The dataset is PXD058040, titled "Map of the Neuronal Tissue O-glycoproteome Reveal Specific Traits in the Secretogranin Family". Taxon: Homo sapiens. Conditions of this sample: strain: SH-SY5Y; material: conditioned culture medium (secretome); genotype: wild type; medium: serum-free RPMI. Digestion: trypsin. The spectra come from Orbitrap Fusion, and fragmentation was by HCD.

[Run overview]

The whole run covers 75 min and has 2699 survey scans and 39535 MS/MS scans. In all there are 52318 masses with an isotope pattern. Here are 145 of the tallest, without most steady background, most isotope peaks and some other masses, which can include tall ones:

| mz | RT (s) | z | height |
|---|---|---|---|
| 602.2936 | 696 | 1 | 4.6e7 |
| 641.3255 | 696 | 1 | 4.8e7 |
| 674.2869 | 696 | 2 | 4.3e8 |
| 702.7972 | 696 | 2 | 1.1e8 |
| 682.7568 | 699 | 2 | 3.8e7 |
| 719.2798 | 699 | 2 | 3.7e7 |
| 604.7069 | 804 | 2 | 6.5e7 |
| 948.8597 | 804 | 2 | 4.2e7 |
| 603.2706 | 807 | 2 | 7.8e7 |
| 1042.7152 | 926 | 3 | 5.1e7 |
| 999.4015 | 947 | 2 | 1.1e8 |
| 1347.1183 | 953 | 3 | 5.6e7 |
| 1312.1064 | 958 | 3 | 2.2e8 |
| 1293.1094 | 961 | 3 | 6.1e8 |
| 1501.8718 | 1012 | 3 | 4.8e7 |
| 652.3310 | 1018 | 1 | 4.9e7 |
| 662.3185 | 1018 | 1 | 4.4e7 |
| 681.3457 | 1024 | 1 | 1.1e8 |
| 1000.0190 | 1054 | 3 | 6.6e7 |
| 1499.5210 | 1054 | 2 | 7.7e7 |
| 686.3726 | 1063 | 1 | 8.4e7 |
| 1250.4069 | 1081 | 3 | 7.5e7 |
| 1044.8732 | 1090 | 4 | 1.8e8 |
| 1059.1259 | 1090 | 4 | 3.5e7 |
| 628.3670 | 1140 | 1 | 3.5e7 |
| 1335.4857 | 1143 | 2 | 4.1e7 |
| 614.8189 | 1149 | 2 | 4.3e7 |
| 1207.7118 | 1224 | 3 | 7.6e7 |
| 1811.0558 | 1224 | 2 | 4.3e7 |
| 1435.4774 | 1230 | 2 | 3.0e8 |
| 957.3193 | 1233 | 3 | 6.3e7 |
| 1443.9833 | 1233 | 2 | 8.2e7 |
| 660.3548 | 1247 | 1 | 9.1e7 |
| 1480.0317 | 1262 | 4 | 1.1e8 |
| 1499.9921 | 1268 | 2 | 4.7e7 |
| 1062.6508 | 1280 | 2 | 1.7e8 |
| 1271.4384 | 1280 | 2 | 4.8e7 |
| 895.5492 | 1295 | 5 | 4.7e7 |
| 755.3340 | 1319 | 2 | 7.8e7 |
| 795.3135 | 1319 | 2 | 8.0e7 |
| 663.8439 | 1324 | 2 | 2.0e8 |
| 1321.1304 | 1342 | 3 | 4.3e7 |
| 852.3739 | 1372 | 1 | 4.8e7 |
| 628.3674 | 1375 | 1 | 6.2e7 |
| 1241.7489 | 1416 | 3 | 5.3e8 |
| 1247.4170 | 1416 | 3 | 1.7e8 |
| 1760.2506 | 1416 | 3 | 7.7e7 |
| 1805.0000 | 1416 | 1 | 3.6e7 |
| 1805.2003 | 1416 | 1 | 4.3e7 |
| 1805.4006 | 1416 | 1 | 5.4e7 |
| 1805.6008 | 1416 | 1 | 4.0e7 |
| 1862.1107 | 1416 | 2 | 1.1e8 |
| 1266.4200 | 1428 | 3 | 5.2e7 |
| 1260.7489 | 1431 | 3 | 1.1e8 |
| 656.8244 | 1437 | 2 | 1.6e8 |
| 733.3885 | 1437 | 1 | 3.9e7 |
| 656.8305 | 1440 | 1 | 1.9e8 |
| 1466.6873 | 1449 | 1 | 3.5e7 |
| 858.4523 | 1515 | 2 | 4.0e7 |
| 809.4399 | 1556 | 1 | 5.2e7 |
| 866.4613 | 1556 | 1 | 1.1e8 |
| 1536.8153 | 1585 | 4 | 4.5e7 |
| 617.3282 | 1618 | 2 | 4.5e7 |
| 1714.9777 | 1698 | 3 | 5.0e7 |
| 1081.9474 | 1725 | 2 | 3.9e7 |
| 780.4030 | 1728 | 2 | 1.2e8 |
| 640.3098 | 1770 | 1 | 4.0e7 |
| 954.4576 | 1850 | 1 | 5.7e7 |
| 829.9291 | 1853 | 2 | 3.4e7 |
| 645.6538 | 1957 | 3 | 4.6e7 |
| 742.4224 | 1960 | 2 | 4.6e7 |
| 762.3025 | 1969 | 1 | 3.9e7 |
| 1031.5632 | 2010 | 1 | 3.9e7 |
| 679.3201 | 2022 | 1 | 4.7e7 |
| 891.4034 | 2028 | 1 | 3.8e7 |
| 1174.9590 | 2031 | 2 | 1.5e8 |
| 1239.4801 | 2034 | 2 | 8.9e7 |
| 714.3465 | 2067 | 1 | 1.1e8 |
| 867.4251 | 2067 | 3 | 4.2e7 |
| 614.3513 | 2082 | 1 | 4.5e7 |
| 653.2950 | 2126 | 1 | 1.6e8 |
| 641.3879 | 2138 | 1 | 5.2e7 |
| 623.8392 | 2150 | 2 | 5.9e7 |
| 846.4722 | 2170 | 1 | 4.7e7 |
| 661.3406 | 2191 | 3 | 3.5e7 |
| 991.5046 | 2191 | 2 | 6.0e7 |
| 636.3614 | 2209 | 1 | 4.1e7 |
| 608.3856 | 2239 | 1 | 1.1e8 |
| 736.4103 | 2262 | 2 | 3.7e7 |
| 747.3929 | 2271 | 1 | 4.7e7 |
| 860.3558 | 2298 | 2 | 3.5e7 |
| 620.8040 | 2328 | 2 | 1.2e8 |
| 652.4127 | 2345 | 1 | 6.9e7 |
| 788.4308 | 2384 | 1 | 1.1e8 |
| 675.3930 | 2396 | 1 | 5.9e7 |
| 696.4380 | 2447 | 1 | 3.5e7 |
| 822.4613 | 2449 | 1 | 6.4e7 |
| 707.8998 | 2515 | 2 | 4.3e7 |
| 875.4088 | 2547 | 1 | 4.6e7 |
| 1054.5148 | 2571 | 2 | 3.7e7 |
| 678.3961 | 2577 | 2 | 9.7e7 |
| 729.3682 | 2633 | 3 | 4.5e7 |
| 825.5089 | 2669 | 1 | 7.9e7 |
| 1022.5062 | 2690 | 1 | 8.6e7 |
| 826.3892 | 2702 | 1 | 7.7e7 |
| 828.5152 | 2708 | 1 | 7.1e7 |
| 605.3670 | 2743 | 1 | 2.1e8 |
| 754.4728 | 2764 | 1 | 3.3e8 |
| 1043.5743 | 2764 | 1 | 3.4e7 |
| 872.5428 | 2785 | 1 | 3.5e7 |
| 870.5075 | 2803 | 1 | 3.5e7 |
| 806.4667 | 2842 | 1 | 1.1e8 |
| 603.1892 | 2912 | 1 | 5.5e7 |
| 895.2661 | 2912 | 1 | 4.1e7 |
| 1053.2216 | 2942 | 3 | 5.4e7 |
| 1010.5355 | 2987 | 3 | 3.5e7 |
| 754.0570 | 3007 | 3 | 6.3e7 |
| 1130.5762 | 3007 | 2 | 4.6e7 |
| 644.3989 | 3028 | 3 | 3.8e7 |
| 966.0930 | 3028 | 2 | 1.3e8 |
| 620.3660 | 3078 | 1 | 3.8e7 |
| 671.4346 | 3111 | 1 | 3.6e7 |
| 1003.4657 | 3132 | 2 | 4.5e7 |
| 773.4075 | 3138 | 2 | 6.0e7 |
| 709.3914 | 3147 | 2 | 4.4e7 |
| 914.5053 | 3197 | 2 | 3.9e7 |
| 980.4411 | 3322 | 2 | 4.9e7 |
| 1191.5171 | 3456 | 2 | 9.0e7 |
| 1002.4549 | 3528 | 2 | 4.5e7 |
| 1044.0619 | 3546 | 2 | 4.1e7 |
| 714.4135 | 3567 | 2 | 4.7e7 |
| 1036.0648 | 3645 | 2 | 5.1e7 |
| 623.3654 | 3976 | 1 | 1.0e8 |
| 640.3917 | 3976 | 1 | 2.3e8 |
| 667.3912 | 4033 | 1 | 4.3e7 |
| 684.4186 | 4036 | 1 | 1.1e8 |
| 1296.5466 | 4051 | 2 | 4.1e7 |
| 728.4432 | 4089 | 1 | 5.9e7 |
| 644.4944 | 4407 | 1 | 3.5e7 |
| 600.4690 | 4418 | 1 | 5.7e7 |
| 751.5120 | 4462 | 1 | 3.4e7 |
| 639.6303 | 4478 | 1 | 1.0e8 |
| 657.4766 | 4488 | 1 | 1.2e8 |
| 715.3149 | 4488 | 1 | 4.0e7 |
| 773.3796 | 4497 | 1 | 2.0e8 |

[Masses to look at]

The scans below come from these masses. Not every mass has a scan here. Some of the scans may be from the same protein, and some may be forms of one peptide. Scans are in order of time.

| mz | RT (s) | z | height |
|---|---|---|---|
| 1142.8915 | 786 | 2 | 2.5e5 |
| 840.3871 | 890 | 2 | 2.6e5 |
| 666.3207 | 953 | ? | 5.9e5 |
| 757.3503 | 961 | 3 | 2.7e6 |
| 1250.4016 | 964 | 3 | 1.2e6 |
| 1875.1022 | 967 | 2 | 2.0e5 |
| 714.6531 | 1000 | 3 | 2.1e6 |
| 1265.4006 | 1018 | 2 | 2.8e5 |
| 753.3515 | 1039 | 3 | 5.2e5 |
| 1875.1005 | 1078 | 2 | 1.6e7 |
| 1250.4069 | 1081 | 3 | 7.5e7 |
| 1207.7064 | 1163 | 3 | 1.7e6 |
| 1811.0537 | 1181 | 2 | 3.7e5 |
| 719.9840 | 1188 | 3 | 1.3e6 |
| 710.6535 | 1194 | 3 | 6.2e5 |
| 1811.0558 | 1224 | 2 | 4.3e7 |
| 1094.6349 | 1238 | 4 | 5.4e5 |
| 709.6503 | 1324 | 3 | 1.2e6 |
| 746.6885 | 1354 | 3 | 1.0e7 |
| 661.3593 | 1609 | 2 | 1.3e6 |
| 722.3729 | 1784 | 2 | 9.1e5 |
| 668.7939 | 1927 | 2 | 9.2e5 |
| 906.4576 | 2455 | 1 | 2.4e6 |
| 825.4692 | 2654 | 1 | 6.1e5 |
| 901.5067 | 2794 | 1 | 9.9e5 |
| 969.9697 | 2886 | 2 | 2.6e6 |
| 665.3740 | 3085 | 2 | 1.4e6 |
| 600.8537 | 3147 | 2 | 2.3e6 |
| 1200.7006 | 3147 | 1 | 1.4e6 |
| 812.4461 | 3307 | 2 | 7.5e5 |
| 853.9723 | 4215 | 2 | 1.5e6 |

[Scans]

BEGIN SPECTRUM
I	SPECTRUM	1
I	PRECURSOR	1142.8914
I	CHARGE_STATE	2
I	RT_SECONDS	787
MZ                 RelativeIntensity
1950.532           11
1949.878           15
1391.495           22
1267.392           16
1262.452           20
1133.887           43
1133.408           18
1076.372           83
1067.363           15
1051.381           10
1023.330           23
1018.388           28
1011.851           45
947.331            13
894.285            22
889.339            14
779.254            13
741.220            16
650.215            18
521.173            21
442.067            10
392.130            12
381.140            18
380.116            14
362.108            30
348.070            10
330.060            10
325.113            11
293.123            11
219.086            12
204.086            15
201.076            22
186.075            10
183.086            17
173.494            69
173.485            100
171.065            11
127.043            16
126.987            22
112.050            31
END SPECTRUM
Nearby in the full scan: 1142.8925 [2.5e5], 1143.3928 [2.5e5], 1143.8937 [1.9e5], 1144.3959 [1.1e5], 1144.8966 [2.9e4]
Shortlist:
1. KEEEEDEEDEEDEEEEED, probability 99%
From: High mobility group protein B1 (HMGB1, P09429)
Peak assignments:
392.130	y3
521.173	y4
650.215	y5
779.254	y6
894.285	y7
1023.330	y8
1267.392	y10
889.339	b7
1018.388	b8
1133.408	b9
1262.452	b10
1391.495	b11
947.331	b15²⁺
1011.851	b16²⁺
1076.372	b17²⁺
1067.363	b17-H2O²⁺
1133.887	parent-H2O²⁺

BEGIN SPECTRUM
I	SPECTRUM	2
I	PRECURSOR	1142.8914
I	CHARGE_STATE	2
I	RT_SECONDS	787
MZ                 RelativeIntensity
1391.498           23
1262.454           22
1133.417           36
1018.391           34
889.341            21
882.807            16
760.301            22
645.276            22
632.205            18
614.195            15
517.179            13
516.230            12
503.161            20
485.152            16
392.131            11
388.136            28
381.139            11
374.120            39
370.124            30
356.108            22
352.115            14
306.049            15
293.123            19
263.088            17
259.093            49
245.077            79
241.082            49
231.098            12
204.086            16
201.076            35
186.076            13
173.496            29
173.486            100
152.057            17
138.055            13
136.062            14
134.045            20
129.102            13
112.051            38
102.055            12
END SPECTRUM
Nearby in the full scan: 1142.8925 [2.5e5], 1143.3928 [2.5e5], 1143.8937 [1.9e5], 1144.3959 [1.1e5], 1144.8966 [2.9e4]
Same precursor as scan 1 and at about the same time. Shared peaks include that scan's b7, b8, b9, b10, b11 and y3.
Shortlist:
1. KEEEEDEEDEEDEEEEED, probability 99%
From: High mobility group protein B1 (HMGB1, P09429)
Peak assignments:
134.045	y1
263.088	y2
392.131	y3
516.230	b4
645.276	b5
760.301	b6
889.341	b7
1018.391	b8
1133.417	b9
1262.454	b10
1391.498	b11
882.807	b14²⁺
245.077	y2-H2O
374.120	y3-H2O
503.161	y4-H2O
632.205	y5-H2O
231.098	internal EE-CO
241.082	internal EE-H2O
259.093	internal EE
370.124	internal EEE-H2O
388.136	internal EEE
517.179	internal EEEE
102.055	imm. E

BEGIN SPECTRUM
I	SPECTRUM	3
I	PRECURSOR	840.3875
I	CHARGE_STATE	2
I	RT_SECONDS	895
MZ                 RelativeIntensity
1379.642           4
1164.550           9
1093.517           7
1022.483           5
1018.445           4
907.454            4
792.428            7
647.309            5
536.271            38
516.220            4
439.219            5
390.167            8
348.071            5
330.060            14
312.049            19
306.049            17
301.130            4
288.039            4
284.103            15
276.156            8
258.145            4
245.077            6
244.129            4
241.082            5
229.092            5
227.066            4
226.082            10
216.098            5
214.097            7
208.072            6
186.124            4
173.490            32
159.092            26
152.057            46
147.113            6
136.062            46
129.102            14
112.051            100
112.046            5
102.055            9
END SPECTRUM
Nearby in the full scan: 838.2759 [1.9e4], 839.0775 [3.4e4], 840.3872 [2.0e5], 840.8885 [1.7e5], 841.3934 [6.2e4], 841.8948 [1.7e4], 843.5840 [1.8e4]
Shortlist:
1. WNNTAADDKQPYEK, probability 99%
From: High mobility group protein B1 (HMGB1, P09429)
Peak assignments:
147.113	y1
276.156	y2
439.219	y3
536.271	y4
792.428	y6
907.454	y7
1022.483	y8
1093.517	y9
1164.550	y10
1379.642	y12
301.130	b2
516.220	b4
129.102	y1-H2O
258.145	y2-H2O
647.309	y5-NH3
284.103	b2-NH3
244.129	internal TAA
390.167	internal PYE
102.055	imm. E
159.092	imm. W

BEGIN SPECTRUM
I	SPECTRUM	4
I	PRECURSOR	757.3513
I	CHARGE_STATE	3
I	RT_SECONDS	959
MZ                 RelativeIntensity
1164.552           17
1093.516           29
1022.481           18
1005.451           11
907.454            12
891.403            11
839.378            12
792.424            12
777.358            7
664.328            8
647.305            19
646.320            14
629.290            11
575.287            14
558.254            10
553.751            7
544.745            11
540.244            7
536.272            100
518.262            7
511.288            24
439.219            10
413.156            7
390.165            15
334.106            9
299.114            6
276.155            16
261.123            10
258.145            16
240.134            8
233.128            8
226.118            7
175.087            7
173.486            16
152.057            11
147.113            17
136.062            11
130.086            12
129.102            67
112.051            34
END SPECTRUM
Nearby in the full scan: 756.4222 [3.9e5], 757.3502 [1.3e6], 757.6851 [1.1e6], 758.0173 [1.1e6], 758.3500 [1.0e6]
Against scan 3, the neutral mass is about 590.27 Da heavier. Shared peaks include scan 3's y2, y3, y4, y6, y7, y8, y9 and y10. Moved by the same mass: scan 3's b2 to 891.403 (b7 here).
Shortlist:
1. KLGEM(ox)W(ox)NNTAADDKQPYEK, probability 90%
From: High mobility group protein B1 (HMGB1, P09429)
Peak assignments:
147.113	y1
276.155	y2
439.219	y3
536.272	y4
664.328	y5
792.424	y6
907.454	y7
1022.481	y8
1093.516	y9
1164.552	y10
575.287	b5
777.358	b6
891.403	b7
1005.451	b8
553.751	b9²⁺
129.102	y1-H2O
130.086	y1-NH3
258.145	y2-H2O
518.262	y4-H2O
646.320	y5-H2O
647.305	y5-NH3
839.378	y14-H2O²⁺
511.288	b5-CH4SO
558.254	b5-NH3
544.745	b9-H2O²⁺
226.118	internal QP
233.128	internal PY-CO
261.123	internal PY
334.106	internal GEM(ox)
390.165	internal PYE

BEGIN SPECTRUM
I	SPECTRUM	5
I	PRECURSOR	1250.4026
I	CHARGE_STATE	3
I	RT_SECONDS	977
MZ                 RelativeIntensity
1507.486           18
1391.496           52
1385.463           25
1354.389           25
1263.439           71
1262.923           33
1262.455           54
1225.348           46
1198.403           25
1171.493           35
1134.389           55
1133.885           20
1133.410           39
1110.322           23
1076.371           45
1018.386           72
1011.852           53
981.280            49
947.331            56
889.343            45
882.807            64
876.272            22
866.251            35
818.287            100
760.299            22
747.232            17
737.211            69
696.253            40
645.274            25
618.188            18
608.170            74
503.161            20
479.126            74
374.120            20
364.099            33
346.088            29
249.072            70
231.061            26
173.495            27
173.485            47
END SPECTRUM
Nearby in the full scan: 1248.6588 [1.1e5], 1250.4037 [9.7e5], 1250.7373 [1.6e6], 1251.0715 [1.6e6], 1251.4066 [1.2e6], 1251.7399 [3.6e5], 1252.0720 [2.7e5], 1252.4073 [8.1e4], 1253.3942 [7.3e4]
Compared with scan 1, the neutral mass is about 1464.42 Da heavier. The peaks in common include scan 1's b7, b8, b9, b10, b11, b15²⁺, b16²⁺ and b17²⁺.
Shortlist:
1. KEEEEDEEDEEDEEEEEDEEDEDEEEDDDD, probability 99%
From: High mobility group protein B1 (HMGB1, P09429)
Peak assignments:
249.072	y2
364.099	y3
479.126	y4
608.170	y5
737.211	y6
866.251	y7
981.280	y8
1110.322	y9
1225.348	y10
1354.389	y11
645.274	b5
760.299	b6
889.343	b7
1018.386	b8
1133.410	b9
1262.455	b10
1391.496	b11
696.253	b11²⁺
818.287	b13²⁺
882.807	b14²⁺
947.331	b15²⁺
1011.852	b16²⁺
1076.371	b17²⁺
1133.885	b18²⁺
1198.403	b19²⁺
1262.923	b20²⁺
231.061	y2-H2O
346.088	y3-H2O
374.120	internal EED
503.161	internal EEED

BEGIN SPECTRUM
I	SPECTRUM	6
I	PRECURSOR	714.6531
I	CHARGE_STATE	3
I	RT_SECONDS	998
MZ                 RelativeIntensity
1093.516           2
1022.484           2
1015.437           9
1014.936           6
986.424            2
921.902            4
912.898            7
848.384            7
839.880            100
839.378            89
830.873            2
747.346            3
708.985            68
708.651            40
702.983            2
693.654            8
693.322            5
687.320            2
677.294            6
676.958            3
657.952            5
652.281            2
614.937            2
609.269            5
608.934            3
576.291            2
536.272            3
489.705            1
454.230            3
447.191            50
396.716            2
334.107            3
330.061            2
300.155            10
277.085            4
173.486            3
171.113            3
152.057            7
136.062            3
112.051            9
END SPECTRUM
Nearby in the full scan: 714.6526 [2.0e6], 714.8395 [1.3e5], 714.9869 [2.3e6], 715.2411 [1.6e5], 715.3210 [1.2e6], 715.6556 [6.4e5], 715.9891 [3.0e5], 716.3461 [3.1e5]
Relative to scan 4, the neutral mass is about 128.09 Da lighter. Recurring here: that scan's y4, y8 and y9. Moved by the same mass: that scan's b5 to 447.191 (b4 here).
Shortlist:
1. LGEM(ox)W(ox)NNTAADDKQPYEK, probability 90%
From: High mobility group protein B1 (HMGB1, P09429)
Peak assignments:
536.272	y4
396.716	y6²⁺
454.230	y7²⁺
1022.484	y8
1093.516	y9
747.346	y13²⁺
848.384	y14²⁺
921.902	y15²⁺
614.937	y15³⁺
986.424	y16²⁺
657.952	y16³⁺
1014.936	y17²⁺
676.958	y17³⁺
171.113	b2
300.155	b3
447.191	b4
839.378	y14-H2O²⁺
912.898	y15-H2O²⁺
693.322	parent-CH4SO³⁺
708.651	parent-H2O³⁺
708.985	parent-NH3³⁺
277.085	internal EM(ox)
334.107	internal GEM(ox)
677.294	y17³⁺+i
693.654	parent-CH4SO³⁺+i
839.880	y14-H2O²⁺+i
1015.437	y17²⁺+i

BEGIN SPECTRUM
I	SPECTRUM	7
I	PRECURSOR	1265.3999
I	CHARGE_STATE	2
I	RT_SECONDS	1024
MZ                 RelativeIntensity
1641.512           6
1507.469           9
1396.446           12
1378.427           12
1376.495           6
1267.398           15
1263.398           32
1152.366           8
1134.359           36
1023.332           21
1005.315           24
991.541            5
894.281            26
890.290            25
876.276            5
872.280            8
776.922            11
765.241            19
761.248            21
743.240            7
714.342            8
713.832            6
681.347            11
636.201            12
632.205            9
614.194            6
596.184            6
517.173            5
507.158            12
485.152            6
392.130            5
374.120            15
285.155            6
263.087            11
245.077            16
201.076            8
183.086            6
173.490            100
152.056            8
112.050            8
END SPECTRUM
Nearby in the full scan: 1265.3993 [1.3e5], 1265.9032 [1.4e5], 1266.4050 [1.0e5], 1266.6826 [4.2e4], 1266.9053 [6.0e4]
Shortlist:
1. EEEEDEEDEEDEEEEEDEED, probability 99%
From: High mobility group protein B1 (HMGB1, P09429)
Peak assignments:
263.087	y2
392.130	y3
507.158	y4
636.201	y5
765.241	y6
894.281	y7
1023.332	y8
1152.366	y9
1267.398	y10
1396.446	y11
517.173	b4
632.205	b5
761.248	b6
890.290	b7
1005.315	b8
1134.359	b9
1263.398	b10
1378.427	b11
1507.469	b12
245.077	y2-H2O
374.120	y3-H2O
876.276	y7-H2O
614.194	b5-H2O
743.240	b6-H2O
872.280	b7-H2O

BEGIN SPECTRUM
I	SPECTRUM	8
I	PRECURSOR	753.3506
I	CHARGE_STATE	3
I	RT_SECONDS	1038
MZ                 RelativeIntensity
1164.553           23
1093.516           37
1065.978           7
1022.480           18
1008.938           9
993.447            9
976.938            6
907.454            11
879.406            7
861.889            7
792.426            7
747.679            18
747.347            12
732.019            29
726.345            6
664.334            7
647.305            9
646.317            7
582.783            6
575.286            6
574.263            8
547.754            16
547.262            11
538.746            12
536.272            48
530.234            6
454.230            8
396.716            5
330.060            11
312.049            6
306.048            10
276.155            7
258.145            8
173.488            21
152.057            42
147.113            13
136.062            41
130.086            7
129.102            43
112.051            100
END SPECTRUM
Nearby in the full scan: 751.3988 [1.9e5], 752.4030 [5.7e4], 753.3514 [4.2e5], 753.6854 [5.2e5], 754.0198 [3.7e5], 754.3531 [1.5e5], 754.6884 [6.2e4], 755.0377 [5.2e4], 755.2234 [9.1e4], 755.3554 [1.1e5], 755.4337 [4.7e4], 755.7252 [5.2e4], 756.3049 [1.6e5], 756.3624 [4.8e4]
Against scan 4, the neutral mass is about 12.00 Da lighter. Shared peaks include that scan's y2, y4, y5, y6, y7, y8, y9 and y10. Moved by the same mass, divided by the ion's charge: scan 4's b7 to 879.406, b8 to 993.447, b9²⁺ to 547.754.
Shortlist:
1. KLGEM(ox)W(kyn)NNTAADDKQPYEK, probability 90%
From: High mobility group protein B1 (HMGB1, P09429)
Peak assignments:
147.113	y1
276.155	y2
536.272	y4
664.334	y5
792.426	y6
396.716	y6²⁺
907.454	y7
454.230	y7²⁺
1022.480	y8
1093.516	y9
547.262	y9²⁺
1164.553	y10
582.783	y10²⁺
747.347	y13²⁺
1008.938	y17²⁺
575.286	b5
879.406	b7
993.447	b8
547.754	b9²⁺
861.889	b15²⁺
129.102	y1-H2O
130.086	y1-NH3
258.145	y2-H2O
646.317	y5-H2O
647.305	y5-NH3
976.938	y17-CH4SO²⁺
538.746	b9-H2O²⁺
574.263	b10-H2O²⁺
732.019	parent-CH4SO³⁺
747.679	parent-NH3³⁺

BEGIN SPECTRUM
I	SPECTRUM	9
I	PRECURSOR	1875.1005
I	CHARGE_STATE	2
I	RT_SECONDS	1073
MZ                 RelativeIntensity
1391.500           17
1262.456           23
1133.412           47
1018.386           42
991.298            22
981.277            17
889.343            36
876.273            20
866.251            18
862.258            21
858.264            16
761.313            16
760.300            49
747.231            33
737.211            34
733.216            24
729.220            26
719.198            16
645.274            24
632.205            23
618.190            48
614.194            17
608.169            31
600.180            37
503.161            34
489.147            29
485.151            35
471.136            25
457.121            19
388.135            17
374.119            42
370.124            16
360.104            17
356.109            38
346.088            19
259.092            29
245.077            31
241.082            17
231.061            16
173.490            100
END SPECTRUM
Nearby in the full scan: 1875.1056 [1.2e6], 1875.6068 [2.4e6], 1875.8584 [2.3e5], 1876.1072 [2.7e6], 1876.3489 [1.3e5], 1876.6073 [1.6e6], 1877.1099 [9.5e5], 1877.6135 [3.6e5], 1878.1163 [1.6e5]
Same neutral mass as scan 5, in a different charge state, but 2 min later. Shared peaks include scan 5's b8, b9, b10, b11, y5, y6, y7 and y8.
Shortlist:
1. KEEEEDEEDEEDEEEEEDEEDEDEEEDDDD, probability 90%
From: High mobility group protein B1 (HMGB1, P09429)
Peak assignments:
608.169	y5
737.211	y6
866.251	y7
981.277	y8
645.274	b5
760.300	b6
889.343	b7
1018.386	b8
1133.412	b9
1262.456	b10
1391.500	b11
231.061	y2-H2O
346.088	y3-H2O
719.198	y6-H2O
356.109	internal EED-H2O
360.104	internal DED
370.124	internal EEE-H2O
374.119	internal EED
388.135	internal EEE
489.147	internal DEED
503.161	internal EEED

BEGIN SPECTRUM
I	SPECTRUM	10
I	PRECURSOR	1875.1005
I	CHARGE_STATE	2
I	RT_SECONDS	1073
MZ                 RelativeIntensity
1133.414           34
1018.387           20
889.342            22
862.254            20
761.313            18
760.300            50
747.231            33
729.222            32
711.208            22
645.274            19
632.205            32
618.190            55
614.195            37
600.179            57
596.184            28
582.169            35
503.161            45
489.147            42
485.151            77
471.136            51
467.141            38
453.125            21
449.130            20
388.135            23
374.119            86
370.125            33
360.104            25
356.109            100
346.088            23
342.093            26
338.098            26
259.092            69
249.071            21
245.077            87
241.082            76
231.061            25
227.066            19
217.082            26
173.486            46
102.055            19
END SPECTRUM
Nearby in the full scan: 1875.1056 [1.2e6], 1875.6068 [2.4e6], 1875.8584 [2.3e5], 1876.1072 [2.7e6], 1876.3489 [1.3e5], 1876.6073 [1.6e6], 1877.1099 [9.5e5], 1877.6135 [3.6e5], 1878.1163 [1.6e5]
Same precursor as scan 9 and at about the same time. The peaks in common include that scan's b5, b6, b7, b8 and b9.
Shortlist:
1. KEEEEDEEDEEDEEEEEDEEDEDEEEDDDD, probability 60%
From: High mobility group protein B1 (HMGB1, P09429), if the peptide is right
Peak assignments:
249.071	y2
645.274	b5
760.300	b6
889.342	b7
1018.387	b8
1133.414	b9
231.061	y2-H2O
346.088	y3-H2O
102.055	imm. E

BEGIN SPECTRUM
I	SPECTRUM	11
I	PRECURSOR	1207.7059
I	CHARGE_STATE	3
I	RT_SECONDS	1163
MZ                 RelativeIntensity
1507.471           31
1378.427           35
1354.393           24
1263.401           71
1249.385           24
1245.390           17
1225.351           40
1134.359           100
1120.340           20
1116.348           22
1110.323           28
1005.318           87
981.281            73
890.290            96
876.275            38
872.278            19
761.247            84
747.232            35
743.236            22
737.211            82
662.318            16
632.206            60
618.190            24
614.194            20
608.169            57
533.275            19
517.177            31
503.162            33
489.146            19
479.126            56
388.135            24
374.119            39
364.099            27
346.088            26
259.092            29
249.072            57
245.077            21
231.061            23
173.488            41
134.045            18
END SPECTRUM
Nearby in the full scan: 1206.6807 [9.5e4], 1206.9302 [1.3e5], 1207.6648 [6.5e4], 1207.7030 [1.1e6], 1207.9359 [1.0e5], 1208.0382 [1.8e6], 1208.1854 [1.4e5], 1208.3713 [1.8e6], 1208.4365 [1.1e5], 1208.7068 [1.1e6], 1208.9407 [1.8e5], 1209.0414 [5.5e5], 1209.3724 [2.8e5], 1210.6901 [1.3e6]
Against scan 5, the neutral mass is about 128.09 Da lighter. The peaks in common include scan 5's y3, y4, y5, y6, y8, y9, y10 and y11. Moved by the same mass: scan 5's b5 to 517.177 (b4 here), b6 to 632.206 (b5 here), b7 to 761.247 (b6 here), b8 to 890.290 (b7 here), b9 to 1005.318 (b8 here).
Shortlist:
1. EEEEDEEDEEDEEEEEDEEDEDEEEDDDD, probability 99%
From: High mobility group protein B1 (HMGB1, P09429)
Peak assignments:
134.045	y1
249.072	y2
364.099	y3
479.126	y4
608.169	y5
737.211	y6
981.281	y8
1110.323	y9
1225.351	y10
1354.393	y11
259.092	b2
388.135	b3
517.177	b4
632.206	b5
761.247	b6
890.290	b7
1005.318	b8
1134.359	b9
1263.401	b10
1378.427	b11
1507.471	b12
231.061	y2-H2O
346.088	y3-H2O
614.194	b5-H2O
743.236	b6-H2O
872.278	b7-H2O
1116.348	b9-H2O
1245.390	b10-H2O
245.077	internal ED
374.119	internal EED
489.146	internal DEED
503.162	internal EEED

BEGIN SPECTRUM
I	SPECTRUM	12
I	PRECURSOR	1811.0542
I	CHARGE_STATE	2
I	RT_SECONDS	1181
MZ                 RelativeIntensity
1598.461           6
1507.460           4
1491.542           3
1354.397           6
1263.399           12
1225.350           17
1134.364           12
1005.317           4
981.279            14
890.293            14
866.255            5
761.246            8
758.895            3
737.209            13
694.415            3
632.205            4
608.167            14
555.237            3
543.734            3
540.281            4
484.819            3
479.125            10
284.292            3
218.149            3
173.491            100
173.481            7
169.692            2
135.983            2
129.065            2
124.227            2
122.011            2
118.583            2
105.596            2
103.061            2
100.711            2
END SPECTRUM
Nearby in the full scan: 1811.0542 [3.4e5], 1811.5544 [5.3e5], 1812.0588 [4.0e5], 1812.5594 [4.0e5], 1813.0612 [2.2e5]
Same neutral mass as scan 11, at another charge and at about the same time. Recurring here: scan 11's b10, b12, y4, y5, y6, y8, y10 and y11.
Shortlist:
1. EEEEDEEDEEDEEEEEDEEDEDEEEDDDD, probability 99%
From: High mobility group protein B1 (HMGB1, P09429)
Peak assignments:
479.125	y4
608.167	y5
737.209	y6
866.255	y7
981.279	y8
1225.350	y10
1354.397	y11
1598.461	y13
632.205	b5
761.246	b6
890.293	b7
1005.317	b8
1134.364	b9
1263.399	b10
1507.460	b12

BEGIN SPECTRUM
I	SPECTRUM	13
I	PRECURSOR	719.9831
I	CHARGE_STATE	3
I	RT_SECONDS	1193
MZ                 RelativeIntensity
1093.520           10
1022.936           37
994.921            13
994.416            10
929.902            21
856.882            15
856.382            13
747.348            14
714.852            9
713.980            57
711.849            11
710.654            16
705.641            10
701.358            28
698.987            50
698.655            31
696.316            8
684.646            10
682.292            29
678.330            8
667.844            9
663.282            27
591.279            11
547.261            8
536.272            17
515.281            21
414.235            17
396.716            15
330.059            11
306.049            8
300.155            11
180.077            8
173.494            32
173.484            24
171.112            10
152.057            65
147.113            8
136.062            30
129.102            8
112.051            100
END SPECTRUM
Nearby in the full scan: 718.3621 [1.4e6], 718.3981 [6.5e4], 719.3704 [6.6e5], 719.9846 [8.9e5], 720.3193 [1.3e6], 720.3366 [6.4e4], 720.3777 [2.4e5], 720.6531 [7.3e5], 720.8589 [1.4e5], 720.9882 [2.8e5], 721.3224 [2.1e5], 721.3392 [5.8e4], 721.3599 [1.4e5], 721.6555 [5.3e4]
Against scan 6, this peptide measures about 15.99 Da heavier. Recurring here: scan 6's b2, b3, y4, y6²⁺, y9 and y13²⁺. Shifted by that mass, divided by the ion's charge: that scan's y14²⁺ to 856.382, y15²⁺ to 929.902, y16²⁺ to 994.416, y16³⁺ to 663.282, y17²⁺ to 1022.936.
Shortlist:
1. LGEM(ox)W(diox)NNTAADDKQPYEK, probability 90%
From: High mobility group protein B1 (HMGB1, P09429)
Peak assignments:
147.113	y1
536.272	y4
396.716	y6²⁺
1093.520	y9
547.261	y9²⁺
747.348	y13²⁺
856.382	y14²⁺
929.902	y15²⁺
994.416	y16²⁺
663.282	y16³⁺
1022.936	y17²⁺
682.292	y17³⁺
171.112	b2
300.155	b3
129.102	y1-H2O
698.655	parent-CH4SO³⁺
713.980	parent-H2O³⁺
698.987	parent-CH4SO³⁺+i
856.882	y14²⁺+i
994.921	y16²⁺+i

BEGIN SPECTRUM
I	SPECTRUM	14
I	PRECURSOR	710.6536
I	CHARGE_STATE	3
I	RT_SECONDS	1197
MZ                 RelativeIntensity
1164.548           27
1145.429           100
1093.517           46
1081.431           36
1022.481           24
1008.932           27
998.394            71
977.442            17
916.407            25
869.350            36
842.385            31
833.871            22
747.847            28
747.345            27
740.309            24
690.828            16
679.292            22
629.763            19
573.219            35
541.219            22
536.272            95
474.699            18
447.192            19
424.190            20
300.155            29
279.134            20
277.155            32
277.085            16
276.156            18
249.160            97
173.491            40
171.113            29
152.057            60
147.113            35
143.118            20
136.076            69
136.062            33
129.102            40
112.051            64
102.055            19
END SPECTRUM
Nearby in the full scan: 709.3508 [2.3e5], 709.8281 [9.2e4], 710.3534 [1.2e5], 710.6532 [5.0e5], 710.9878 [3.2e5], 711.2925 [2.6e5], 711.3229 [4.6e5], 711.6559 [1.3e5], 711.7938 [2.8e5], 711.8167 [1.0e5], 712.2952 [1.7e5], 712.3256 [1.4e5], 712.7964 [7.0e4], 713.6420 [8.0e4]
Compared with scan 6, this peptide measures about 12.00 Da lighter. Shared peaks include scan 6's b2, b3, b4, y4, y8, y9 and y13²⁺. Shifted by that mass, divided by the ion's charge: scan 6's y14²⁺ to 842.385, y17²⁺ to 1008.932.
Shortlist:
1. LGEM(ox)W(kyn)NNTAADDKQPYEK, probability 90%
From: High mobility group protein B1 (HMGB1, P09429)
Peak assignments:
147.113	y1
276.156	y2
536.272	y4
1022.481	y8
1093.517	y9
1164.548	y10
747.345	y13²⁺
842.385	y14²⁺
1008.932	y17²⁺
171.113	b2
300.155	b3
447.192	b4
129.102	y1-H2O
833.871	y14-NH3²⁺
143.118	a2
102.055	imm. E
136.076	imm. Y
747.847	y13²⁺+i

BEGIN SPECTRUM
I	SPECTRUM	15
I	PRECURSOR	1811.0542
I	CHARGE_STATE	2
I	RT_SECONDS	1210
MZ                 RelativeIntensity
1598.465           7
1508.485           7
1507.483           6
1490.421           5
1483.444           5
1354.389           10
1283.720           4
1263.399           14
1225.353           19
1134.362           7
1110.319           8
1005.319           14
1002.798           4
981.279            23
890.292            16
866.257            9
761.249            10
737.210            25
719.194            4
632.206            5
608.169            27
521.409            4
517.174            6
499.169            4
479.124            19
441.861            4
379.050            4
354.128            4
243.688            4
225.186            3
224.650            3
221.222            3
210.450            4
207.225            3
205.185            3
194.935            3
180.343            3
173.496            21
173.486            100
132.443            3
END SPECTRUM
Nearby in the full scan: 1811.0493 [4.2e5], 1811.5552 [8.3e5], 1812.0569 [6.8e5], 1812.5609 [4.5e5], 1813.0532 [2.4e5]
Same precursor as scan 12 and at about the same time. Shared peaks include that scan's y4, y5, y6, y7, y8, y10, y11 and y13.
Shortlist:
1. EEEEDEEDEEDEEEEEDEEDEDEEEDDDD, probability 99%
From: High mobility group protein B1 (HMGB1, P09429)
Peak assignments:
479.124	y4
608.169	y5
737.210	y6
866.257	y7
981.279	y8
1110.319	y9
1225.353	y10
1354.389	y11
1483.444	y12
1598.465	y13
517.174	b4
632.206	b5
761.249	b6
890.292	b7
1005.319	b8
1134.362	b9
1263.399	b10
1507.483	b12
719.194	y6-H2O
499.169	b4-H2O
1508.485	b12+i

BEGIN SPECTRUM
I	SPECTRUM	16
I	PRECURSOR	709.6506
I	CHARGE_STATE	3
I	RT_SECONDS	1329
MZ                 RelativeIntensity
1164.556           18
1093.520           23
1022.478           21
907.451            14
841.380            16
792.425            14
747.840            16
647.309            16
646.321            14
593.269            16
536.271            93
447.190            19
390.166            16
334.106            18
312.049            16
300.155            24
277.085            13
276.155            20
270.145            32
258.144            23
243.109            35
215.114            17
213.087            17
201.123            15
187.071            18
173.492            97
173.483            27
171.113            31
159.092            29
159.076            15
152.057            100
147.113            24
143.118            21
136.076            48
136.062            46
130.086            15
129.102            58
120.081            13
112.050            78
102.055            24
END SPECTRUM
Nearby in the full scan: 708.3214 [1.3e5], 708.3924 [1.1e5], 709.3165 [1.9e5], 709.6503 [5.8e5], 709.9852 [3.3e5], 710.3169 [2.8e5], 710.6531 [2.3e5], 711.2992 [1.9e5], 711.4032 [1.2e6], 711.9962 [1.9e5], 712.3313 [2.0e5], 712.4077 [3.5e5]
Shortlist:
1. LGEM(ox)WN(deam)NTAADDKQPYEK, probability 50%
2. LGEM(ox)WNN(deam)TAADDKQPYEK, probability 50%
Too few site-determining ions to place the modification firmly.
From: High mobility group protein B1 (HMGB1, P09429)
Peak assignments under the best match:
147.113	y1
276.155	y2
536.271	y4
792.425	y6
907.451	y7
1022.478	y8
1093.520	y9
1164.556	y10
747.840	y13²⁺
171.113	b2
300.155	b3
447.190	b4
129.102	y1-H2O
130.086	y1-NH3
258.144	y2-H2O
646.321	y5-H2O
647.309	y5-NH3
143.118	a2
159.076	internal GE-CO
187.071	internal GE
277.085	internal EM(ox)
334.106	internal GEM(ox)
390.166	internal PYE
102.055	imm. E
136.076	imm. Y
159.092	imm. W

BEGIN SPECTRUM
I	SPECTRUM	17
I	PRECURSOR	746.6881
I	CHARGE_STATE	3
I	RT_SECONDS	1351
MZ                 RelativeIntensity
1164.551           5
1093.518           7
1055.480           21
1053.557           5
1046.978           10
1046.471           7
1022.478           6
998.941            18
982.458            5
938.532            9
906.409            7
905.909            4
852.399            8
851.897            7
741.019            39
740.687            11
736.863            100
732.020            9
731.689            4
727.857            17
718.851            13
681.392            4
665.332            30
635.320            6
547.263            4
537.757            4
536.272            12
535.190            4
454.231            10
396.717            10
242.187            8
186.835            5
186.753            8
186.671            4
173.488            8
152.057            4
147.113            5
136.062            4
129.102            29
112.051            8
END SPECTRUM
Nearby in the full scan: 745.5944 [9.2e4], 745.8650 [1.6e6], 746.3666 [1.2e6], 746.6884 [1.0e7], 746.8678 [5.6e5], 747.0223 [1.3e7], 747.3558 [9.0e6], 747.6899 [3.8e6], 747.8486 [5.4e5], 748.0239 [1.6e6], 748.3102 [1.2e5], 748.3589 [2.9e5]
Compared with scan 4, the neutral mass is about 31.99 Da lighter. Shared peaks include scan 4's y1, y4, y8, y9 and y10. Moved by the same mass, divided by the ion's charge: scan 4's b9²⁺ to 537.757.
Shortlist:
1. KLGEMWNNTAADDKQPYEK, probability 99%
From: High mobility group protein B1 (HMGB1, P09429)
Peak assignments:
147.113	y1
536.272	y4
396.717	y6²⁺
454.231	y7²⁺
1022.478	y8
1093.518	y9
547.263	y9²⁺
1164.551	y10
905.909	y15²⁺
998.941	y17²⁺
1055.480	y18²⁺
242.187	b2
537.757	b9²⁺
851.897	b15²⁺
1046.471	b18²⁺
129.102	y1-H2O
1046.978	y18-NH3²⁺
740.687	parent-H2O³⁺
741.019	parent-NH3³⁺
852.399	b15²⁺+i
906.409	y15²⁺+i

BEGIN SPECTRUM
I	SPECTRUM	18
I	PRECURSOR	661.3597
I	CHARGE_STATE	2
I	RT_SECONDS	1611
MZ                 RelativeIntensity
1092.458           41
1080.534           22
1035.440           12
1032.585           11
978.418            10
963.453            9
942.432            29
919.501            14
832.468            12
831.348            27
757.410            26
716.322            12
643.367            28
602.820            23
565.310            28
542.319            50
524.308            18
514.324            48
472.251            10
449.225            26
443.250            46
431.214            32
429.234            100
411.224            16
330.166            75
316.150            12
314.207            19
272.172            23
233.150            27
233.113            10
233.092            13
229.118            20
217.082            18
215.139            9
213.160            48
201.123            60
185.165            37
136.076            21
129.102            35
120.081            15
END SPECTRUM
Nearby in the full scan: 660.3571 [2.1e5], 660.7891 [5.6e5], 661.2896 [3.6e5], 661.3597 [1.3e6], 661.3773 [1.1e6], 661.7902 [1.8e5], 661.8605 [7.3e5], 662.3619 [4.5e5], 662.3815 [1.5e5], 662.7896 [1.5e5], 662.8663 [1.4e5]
Shortlist:
1. IKGEHPGLSIGDV, probability 90%
From: High mobility group protein B1 (HMGB1, P09429) (or a close relative)
Peak assignments:
233.113	y2
757.410	y8
1080.534	y11
565.310	b5
832.468	b8
919.501	b9
1032.585	b10
602.820	b12²⁺
411.224	b4-NH3

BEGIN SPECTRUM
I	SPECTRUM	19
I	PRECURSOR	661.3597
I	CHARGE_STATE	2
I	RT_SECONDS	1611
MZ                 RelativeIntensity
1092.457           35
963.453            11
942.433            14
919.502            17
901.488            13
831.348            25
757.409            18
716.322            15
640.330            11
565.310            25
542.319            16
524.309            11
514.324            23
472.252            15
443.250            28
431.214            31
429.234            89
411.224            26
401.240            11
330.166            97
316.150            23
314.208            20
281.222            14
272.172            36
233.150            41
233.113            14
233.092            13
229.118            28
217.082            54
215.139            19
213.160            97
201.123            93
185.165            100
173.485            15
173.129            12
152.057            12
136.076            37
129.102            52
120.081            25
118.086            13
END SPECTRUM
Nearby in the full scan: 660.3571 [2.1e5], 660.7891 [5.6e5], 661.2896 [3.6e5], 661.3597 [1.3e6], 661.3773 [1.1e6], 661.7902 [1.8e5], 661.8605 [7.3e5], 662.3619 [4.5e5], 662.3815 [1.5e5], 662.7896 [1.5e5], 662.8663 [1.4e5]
The same precursor as scan 18 and at about the same time. The peaks in common include that scan's b5, b9, y2 and y8.
Shortlist:
1. IKGEHPGLSIGDV, probability 80%
From: High mobility group protein B1 (HMGB1, P09429) (or a close relative), if the peptide is right
Peak assignments:
118.086	y1
233.113	y2
757.409	y8
565.310	b5
919.502	b9
411.224	b4-NH3
901.488	b9-H2O

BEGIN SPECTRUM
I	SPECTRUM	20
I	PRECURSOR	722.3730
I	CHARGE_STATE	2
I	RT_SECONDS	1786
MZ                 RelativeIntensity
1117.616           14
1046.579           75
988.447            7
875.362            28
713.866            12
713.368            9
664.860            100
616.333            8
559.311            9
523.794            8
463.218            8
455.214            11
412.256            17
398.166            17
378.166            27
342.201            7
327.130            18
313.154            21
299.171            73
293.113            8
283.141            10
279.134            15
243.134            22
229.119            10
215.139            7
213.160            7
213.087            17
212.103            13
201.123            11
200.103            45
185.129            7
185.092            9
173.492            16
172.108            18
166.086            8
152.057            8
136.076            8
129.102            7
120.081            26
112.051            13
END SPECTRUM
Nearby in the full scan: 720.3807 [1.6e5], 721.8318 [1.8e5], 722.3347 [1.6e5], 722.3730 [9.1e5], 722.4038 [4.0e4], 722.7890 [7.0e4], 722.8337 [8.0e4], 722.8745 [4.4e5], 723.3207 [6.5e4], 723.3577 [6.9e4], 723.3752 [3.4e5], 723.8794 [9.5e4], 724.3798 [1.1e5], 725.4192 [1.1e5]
Shortlist:
1. DPNAPKRPPSAFF, probability 99%
From: High mobility group protein B1 (HMGB1, P09429) (or a close relative)
Peak assignments:
166.086	y1
313.154	y2
1046.579	y9
523.794	y9²⁺
1117.616	y10
559.311	y10²⁺
616.333	y11²⁺
664.860	y12²⁺
213.087	b2
327.130	b3
398.166	b4
185.092	a2
713.368	parent-H2O²⁺
713.866	parent-NH3²⁺
212.103	internal PN
283.141	internal PNA
120.081	imm. F

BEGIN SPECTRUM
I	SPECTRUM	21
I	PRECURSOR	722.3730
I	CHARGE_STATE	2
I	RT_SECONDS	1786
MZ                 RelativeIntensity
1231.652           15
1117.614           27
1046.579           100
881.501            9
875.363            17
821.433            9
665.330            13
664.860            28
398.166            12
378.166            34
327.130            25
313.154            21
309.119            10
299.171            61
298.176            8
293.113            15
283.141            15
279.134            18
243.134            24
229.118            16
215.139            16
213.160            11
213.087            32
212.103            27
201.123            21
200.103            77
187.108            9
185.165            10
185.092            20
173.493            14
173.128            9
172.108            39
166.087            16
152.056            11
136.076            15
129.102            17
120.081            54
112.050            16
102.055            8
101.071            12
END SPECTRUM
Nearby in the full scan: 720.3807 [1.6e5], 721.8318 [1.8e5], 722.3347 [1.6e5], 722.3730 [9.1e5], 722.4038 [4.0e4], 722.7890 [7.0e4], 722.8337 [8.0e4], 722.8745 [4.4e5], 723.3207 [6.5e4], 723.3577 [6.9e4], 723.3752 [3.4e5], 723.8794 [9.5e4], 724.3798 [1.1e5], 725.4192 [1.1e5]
Same precursor as scan 20 and at about the same time. Shared peaks include scan 20's b2, b3, b4, y1, y2, y9, y10 and y12²⁺.
Shortlist:
1. DPNAPKRPPSAFF, probability 99%
From: High mobility group protein B1 (HMGB1, P09429) (or a close relative)
Peak assignments:
166.087	y1
313.154	y2
665.330	y6
821.433	y7
1046.579	y9
1117.614	y10
1231.652	y11
664.860	y12²⁺
213.087	b2
327.130	b3
398.166	b4
309.119	b3-H2O
185.092	a2
212.103	internal PN
283.141	internal PNA
120.081	imm. F

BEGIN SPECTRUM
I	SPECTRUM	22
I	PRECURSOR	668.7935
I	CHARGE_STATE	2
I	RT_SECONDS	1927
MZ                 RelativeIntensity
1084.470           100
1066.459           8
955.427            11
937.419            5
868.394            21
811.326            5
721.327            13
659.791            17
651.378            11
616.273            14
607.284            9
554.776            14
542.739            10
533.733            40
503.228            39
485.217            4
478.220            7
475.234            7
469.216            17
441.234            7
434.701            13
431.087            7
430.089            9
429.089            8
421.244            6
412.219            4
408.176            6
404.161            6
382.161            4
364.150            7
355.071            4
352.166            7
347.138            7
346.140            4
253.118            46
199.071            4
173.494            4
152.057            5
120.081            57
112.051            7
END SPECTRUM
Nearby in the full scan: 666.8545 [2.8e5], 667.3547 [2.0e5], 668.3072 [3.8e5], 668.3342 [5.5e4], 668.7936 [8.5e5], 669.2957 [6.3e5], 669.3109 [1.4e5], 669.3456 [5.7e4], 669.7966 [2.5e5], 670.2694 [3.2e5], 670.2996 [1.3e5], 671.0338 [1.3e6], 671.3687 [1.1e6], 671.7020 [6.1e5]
Shortlist:
1. HPDASVNFSEFS, probability 85%
From: High mobility group protein B1 (HMGB1, P09429)
Peak assignments:
253.118	y2
382.161	y3
607.284	b6
721.327	b7
868.394	b8
434.701	b8²⁺
955.427	b9
478.220	b9²⁺
1084.470	b10
542.739	b10²⁺
364.150	y3-H2O
352.166	b7-H2O²⁺
937.419	b9-H2O
469.216	b9-H2O²⁺
1066.459	b10-H2O
533.733	b10-H2O²⁺
659.791	parent-H2O²⁺
120.081	imm. F

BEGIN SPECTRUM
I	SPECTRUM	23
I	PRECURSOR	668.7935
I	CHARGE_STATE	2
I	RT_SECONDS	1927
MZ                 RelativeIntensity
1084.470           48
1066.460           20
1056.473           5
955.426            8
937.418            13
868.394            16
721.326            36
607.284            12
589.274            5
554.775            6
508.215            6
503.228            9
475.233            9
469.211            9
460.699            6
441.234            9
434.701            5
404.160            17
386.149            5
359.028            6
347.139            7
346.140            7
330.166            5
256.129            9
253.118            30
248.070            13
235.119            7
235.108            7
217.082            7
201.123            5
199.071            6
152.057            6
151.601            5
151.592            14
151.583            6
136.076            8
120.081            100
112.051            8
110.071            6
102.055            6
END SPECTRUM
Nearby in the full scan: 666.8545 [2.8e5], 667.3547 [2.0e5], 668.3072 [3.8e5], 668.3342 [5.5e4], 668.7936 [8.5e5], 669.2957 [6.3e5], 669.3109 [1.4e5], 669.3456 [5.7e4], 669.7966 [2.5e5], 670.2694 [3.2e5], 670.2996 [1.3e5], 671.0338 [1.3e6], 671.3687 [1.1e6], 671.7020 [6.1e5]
The same precursor as scan 22 and at about the same time. Recurring here: that scan's b6, b7, b8, b8²⁺, b9, b10 and y2.
Shortlist:
1. HPDASVNFSEFS, probability 99%
From: High mobility group protein B1 (HMGB1, P09429)
Peak assignments:
253.118	y2
235.119	b2
508.215	b5
607.284	b6
721.326	b7
868.394	b8
434.701	b8²⁺
955.426	b9
1084.470	b10
235.108	y2-H2O
589.274	b6-H2O
937.418	b9-H2O
469.211	b9-H2O²⁺
1066.460	b10-H2O
1056.473	a10
199.071	internal SE-H2O
217.082	internal SE
102.055	imm. E
110.071	imm. H
120.081	imm. F

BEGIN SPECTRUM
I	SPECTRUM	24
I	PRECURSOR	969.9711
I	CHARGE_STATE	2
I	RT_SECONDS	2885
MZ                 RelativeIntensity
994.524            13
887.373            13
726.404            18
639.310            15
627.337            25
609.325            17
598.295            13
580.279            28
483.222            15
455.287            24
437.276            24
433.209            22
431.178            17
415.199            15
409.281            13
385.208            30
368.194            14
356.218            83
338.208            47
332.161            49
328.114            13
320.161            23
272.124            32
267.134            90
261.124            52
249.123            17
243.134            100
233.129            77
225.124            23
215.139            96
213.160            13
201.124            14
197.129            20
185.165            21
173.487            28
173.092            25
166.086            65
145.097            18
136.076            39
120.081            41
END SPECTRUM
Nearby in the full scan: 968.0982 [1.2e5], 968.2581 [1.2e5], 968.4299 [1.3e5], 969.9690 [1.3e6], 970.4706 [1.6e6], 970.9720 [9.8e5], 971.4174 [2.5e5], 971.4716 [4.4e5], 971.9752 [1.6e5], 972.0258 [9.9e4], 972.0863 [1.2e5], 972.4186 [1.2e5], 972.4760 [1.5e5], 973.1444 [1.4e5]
Shortlist:
1. TAEEQRLFLM(ox)DREER, probability 30%
From: Fibrous sheath-interacting protein 2 (FSIP2, Q5CZC0), if the peptide is right
Peak assignments:
433.209	y3
173.092	b2
431.178	b4
415.199	y3-H2O
145.097	a2
120.081	imm. F

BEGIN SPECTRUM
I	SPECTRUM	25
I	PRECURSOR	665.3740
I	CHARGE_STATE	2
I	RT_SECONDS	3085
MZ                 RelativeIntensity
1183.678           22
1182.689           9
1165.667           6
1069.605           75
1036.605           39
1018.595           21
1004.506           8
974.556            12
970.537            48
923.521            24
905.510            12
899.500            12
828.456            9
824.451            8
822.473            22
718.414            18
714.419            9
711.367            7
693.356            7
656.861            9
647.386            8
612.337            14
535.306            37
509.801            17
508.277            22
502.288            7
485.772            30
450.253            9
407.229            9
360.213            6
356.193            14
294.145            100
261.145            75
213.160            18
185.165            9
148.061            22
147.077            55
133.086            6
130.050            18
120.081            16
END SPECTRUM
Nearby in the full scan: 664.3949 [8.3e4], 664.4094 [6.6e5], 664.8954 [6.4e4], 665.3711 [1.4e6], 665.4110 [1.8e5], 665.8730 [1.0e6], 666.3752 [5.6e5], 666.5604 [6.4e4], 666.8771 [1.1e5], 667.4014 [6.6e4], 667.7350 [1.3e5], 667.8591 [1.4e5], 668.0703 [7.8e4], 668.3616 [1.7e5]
Shortlist:
1. VGAGAPVYLAAVLE, probability 90%
From: Histone H2A type 1-D (H2AC7, P20671) (or a close relative)
Peak assignments:
148.061	y1
261.145	y2
360.213	y3
502.288	y5
974.556	y9
356.193	b5
828.456	b9
899.500	b10
970.537	b11
1069.605	b12
1182.689	b13
130.050	y1-H2O
656.861	parent-NH3²⁺

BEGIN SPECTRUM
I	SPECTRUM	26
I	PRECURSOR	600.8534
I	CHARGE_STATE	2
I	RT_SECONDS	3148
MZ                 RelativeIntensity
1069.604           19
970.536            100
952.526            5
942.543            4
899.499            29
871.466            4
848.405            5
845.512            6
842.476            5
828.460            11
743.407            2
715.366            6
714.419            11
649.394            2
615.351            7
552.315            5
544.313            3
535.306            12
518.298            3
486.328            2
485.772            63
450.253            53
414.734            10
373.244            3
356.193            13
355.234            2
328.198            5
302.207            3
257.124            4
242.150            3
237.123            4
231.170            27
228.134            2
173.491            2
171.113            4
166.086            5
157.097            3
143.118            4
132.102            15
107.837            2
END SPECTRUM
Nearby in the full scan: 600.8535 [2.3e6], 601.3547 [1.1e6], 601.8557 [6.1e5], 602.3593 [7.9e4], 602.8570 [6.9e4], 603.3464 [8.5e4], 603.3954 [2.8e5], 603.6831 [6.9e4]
Against scan 25, the neutral mass is about 129.04 Da lighter. The peaks in common include scan 25's b5, b9, b10, b11 and b12. Moved by the same mass: that scan's y2 to 132.102 (y1 here), y3 to 231.170 (y2 here), y5 to 373.244 (y4 here), y9 to 845.512 (y8 here).
Shortlist:
1. VGAGAPVYLAAVL, probability 99%
From: Histone H2A type 1-D (H2AC7, P20671) (or a close relative)
Peak assignments:
132.102	y1
231.170	y2
302.207	y3
373.244	y4
486.328	y5
649.394	y6
845.512	y8
157.097	b2
228.134	b3
356.193	b5
552.315	b7
828.460	b9
899.499	b10
970.536	b11
1069.604	b12
355.234	y4-H2O
952.526	b11-H2O
328.198	a5
942.543	a11
143.118	internal AV-CO
171.113	internal AV
242.150	internal AAV
257.124	internal GAGA
544.313	internal PVYLA
615.351	internal PVYLAA

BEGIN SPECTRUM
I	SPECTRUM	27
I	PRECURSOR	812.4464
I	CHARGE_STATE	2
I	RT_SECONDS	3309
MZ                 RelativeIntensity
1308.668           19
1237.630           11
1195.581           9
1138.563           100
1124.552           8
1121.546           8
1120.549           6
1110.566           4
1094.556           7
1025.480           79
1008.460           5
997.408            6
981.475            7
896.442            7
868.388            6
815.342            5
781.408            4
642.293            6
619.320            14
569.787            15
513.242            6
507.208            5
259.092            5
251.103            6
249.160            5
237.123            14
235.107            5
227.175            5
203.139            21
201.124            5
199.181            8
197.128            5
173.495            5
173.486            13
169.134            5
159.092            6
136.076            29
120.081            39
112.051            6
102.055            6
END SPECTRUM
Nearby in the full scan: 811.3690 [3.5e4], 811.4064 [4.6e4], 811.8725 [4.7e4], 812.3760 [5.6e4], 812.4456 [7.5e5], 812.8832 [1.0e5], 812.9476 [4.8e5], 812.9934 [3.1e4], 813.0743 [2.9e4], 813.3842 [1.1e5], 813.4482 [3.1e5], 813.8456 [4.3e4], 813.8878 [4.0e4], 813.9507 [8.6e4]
Shortlist:
1. LPIVNEDDELVAIIA, probability 98%
From: Inosine-5'-monophosphate dehydrogenase 2 (IMPDH2, P12268)
Peak assignments:
203.139	y2
781.408	b7
896.442	b8
1025.480	b9
1138.563	b10
1237.630	b11
1308.668	b12
1008.460	b9-NH3
1120.549	b10-H2O
1121.546	b10-NH3
1110.566	a10
199.181	internal II-CO
227.175	internal II
102.055	imm. E

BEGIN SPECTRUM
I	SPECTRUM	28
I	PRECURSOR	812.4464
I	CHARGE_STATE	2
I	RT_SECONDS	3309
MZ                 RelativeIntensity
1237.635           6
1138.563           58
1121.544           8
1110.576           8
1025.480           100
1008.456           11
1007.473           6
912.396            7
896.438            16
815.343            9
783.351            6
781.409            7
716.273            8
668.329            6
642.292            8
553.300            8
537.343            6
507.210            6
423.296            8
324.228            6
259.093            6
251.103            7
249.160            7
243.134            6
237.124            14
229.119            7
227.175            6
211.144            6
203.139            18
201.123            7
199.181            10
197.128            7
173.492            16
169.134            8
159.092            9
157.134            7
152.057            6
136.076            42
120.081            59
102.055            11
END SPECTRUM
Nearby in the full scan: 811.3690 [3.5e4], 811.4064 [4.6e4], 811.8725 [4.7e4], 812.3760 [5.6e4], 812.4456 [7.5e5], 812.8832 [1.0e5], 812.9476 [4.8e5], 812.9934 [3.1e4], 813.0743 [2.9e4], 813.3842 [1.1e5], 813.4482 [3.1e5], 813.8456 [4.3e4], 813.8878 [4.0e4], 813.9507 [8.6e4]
Same precursor as scan 27 and at about the same time. The peaks in common include that scan's b7, b8, b9, b10, b11 and y2.
Shortlist:
1. LPIVNEDDELVAIIA, probability 99%
From: Inosine-5'-monophosphate dehydrogenase 2 (IMPDH2, P12268)
Peak assignments:
203.139	y2
211.144	b2
324.228	b3
423.296	b4
537.343	b5
781.409	b7
896.438	b8
1025.480	b9
1138.563	b10
1237.635	b11
1007.473	b9-H2O
1008.456	b9-NH3
1121.544	b10-NH3
1110.576	a10
199.181	internal II-CO
227.175	internal II
243.134	internal EL
553.300	internal PIVNE
668.329	internal PIVNED
102.055	imm. E

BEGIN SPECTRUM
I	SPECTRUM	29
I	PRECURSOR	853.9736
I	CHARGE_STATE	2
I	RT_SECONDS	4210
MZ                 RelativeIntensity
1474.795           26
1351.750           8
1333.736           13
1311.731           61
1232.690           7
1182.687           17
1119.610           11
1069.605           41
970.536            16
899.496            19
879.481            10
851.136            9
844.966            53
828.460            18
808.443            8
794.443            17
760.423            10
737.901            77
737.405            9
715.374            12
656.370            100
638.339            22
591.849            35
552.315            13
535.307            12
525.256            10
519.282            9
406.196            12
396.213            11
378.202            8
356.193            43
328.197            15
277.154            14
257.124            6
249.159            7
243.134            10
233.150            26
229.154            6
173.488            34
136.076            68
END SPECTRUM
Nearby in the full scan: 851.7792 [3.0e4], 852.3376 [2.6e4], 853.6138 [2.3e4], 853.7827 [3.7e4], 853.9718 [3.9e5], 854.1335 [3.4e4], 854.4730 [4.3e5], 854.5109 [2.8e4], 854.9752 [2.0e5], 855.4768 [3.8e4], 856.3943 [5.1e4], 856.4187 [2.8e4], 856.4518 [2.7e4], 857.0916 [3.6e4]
Relative to scan 25, the neutral mass is about 377.20 Da heavier. Shared peaks include scan 25's b5, b9, b10, b11, b12 and b13. Moved by the same mass: scan 25's y1 to 525.256 (y4 here), y2 to 638.339 (y5 here), y3 to 737.405 (y6 here), y5 to 879.481 (y8 here), y9 to 1351.750 (y12 here).
Shortlist:
1. VGAGAPVYLAAVLEYLT, probability 99%
From: Histone H2A type 1-D (H2AC7, P20671) (or a close relative)
Peak assignments:
233.150	y2
396.213	y3
525.256	y4
638.339	y5
737.405	y6
808.443	y7
879.481	y8
1351.750	y12
356.193	b5
552.315	b7
715.374	b8
828.460	b9
899.496	b10
970.536	b11
1069.605	b12
1182.687	b13
1311.731	b14
1474.795	b15
378.202	y3-H2O
1333.736	y12-H2O
328.197	a5
844.966	parent-H2O²⁺
243.134	internal LE
249.159	internal YL-CO
257.124	internal GAGA
277.154	internal YL
406.196	internal LEY
519.282	internal LEYL
136.076	imm. Y

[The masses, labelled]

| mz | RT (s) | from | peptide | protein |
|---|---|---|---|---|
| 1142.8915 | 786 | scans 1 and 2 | KEEEEDEEDEEDEEEEED | HMGB1 |
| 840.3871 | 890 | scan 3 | WNNTAADDKQPYEK | HMGB1 |
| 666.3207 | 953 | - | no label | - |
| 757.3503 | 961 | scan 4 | KLGEM(ox)W(ox)NNTAADDKQPYEK | HMGB1 |
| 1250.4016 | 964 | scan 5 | KEEEEDEEDEEDEEEEEDEEDEDEEEDDDD | HMGB1 |
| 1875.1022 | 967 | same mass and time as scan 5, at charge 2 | KEEEEDEEDEEDEEEEEDEEDEDEEEDDDD | HMGB1 |
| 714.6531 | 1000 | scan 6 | LGEM(ox)W(ox)NNTAADDKQPYEK | HMGB1 |
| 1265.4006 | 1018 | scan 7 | EEEEDEEDEEDEEEEEDEED | HMGB1 |
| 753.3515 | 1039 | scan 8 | KLGEM(ox)W(kyn)NNTAADDKQPYEK | HMGB1 |
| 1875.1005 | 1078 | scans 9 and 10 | KEEEEDEEDEEDEEEEEDEEDEDEEEDDDD | HMGB1 |
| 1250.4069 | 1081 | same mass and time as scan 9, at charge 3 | KEEEEDEEDEEDEEEEEDEEDEDEEEDDDD | HMGB1 |
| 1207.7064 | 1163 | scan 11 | EEEEDEEDEEDEEEEEDEEDEDEEEDDDD | HMGB1 |
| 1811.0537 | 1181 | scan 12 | EEEEDEEDEEDEEEEEDEEDEDEEEDDDD | HMGB1 |
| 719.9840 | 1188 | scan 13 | LGEM(ox)W(diox)NNTAADDKQPYEK | HMGB1 |
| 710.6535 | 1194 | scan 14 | LGEM(ox)W(kyn)NNTAADDKQPYEK | HMGB1 |
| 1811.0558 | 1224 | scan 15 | EEEEDEEDEEDEEEEEDEEDEDEEEDDDD | HMGB1 |
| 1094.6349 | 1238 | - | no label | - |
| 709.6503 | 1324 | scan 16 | LGEM(ox)WN(deam)NTAADDKQPYEK (site uncertain) | HMGB1 |
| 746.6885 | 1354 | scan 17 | KLGEMWNNTAADDKQPYEK | HMGB1 |
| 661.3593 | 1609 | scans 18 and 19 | IKGEHPGLSIGDV | HMGB1 (or a close relative) |
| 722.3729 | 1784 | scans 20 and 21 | DPNAPKRPPSAFF | HMGB1 (or a close relative) |
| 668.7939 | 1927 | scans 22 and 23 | HPDASVNFSEFS | HMGB1 |
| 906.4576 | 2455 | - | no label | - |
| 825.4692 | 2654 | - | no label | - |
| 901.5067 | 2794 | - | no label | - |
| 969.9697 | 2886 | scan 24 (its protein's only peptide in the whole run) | TAEEQRLFLM(ox)DREER (only a guess) | FSIP2, if the peptide is right (rests on one peptide) |
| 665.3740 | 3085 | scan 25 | VGAGAPVYLAAVLE | H2AC7 (or a close relative) |
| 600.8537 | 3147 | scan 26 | VGAGAPVYLAAVL | H2AC7 (or a close relative) |
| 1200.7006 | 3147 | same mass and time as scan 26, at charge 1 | VGAGAPVYLAAVL | H2AC7 (or a close relative) |
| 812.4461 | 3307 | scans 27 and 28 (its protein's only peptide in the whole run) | LPIVNEDDELVAIIA | IMPDH2 (rests on one peptide) |
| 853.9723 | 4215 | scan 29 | VGAGAPVYLAAVLEYLT | H2AC7 (or a close relative) |

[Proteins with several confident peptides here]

- Scans 1, 2, 3, 4, 5, 6, 7, 8, 9, 11, 12, 13, 14, 15, 16, 17, 18, 20, 21, 22 and 23: 10 peptides of High mobility group protein B1 (HMGB1, P09429). These scans cover residues 31-42, 91-103, 113-125, 128-146 and 185-214 of its 215 residues. 2 of the peptides could also come from a close relative. Scans 10 and 19 may belong here too.
- Scans 25, 26 and 29: 3 peptides of Histone H2A type 1-D (H2AC7, P20671). These scans cover residues 44-60 of its 130 residues. Each could also come from a close relative.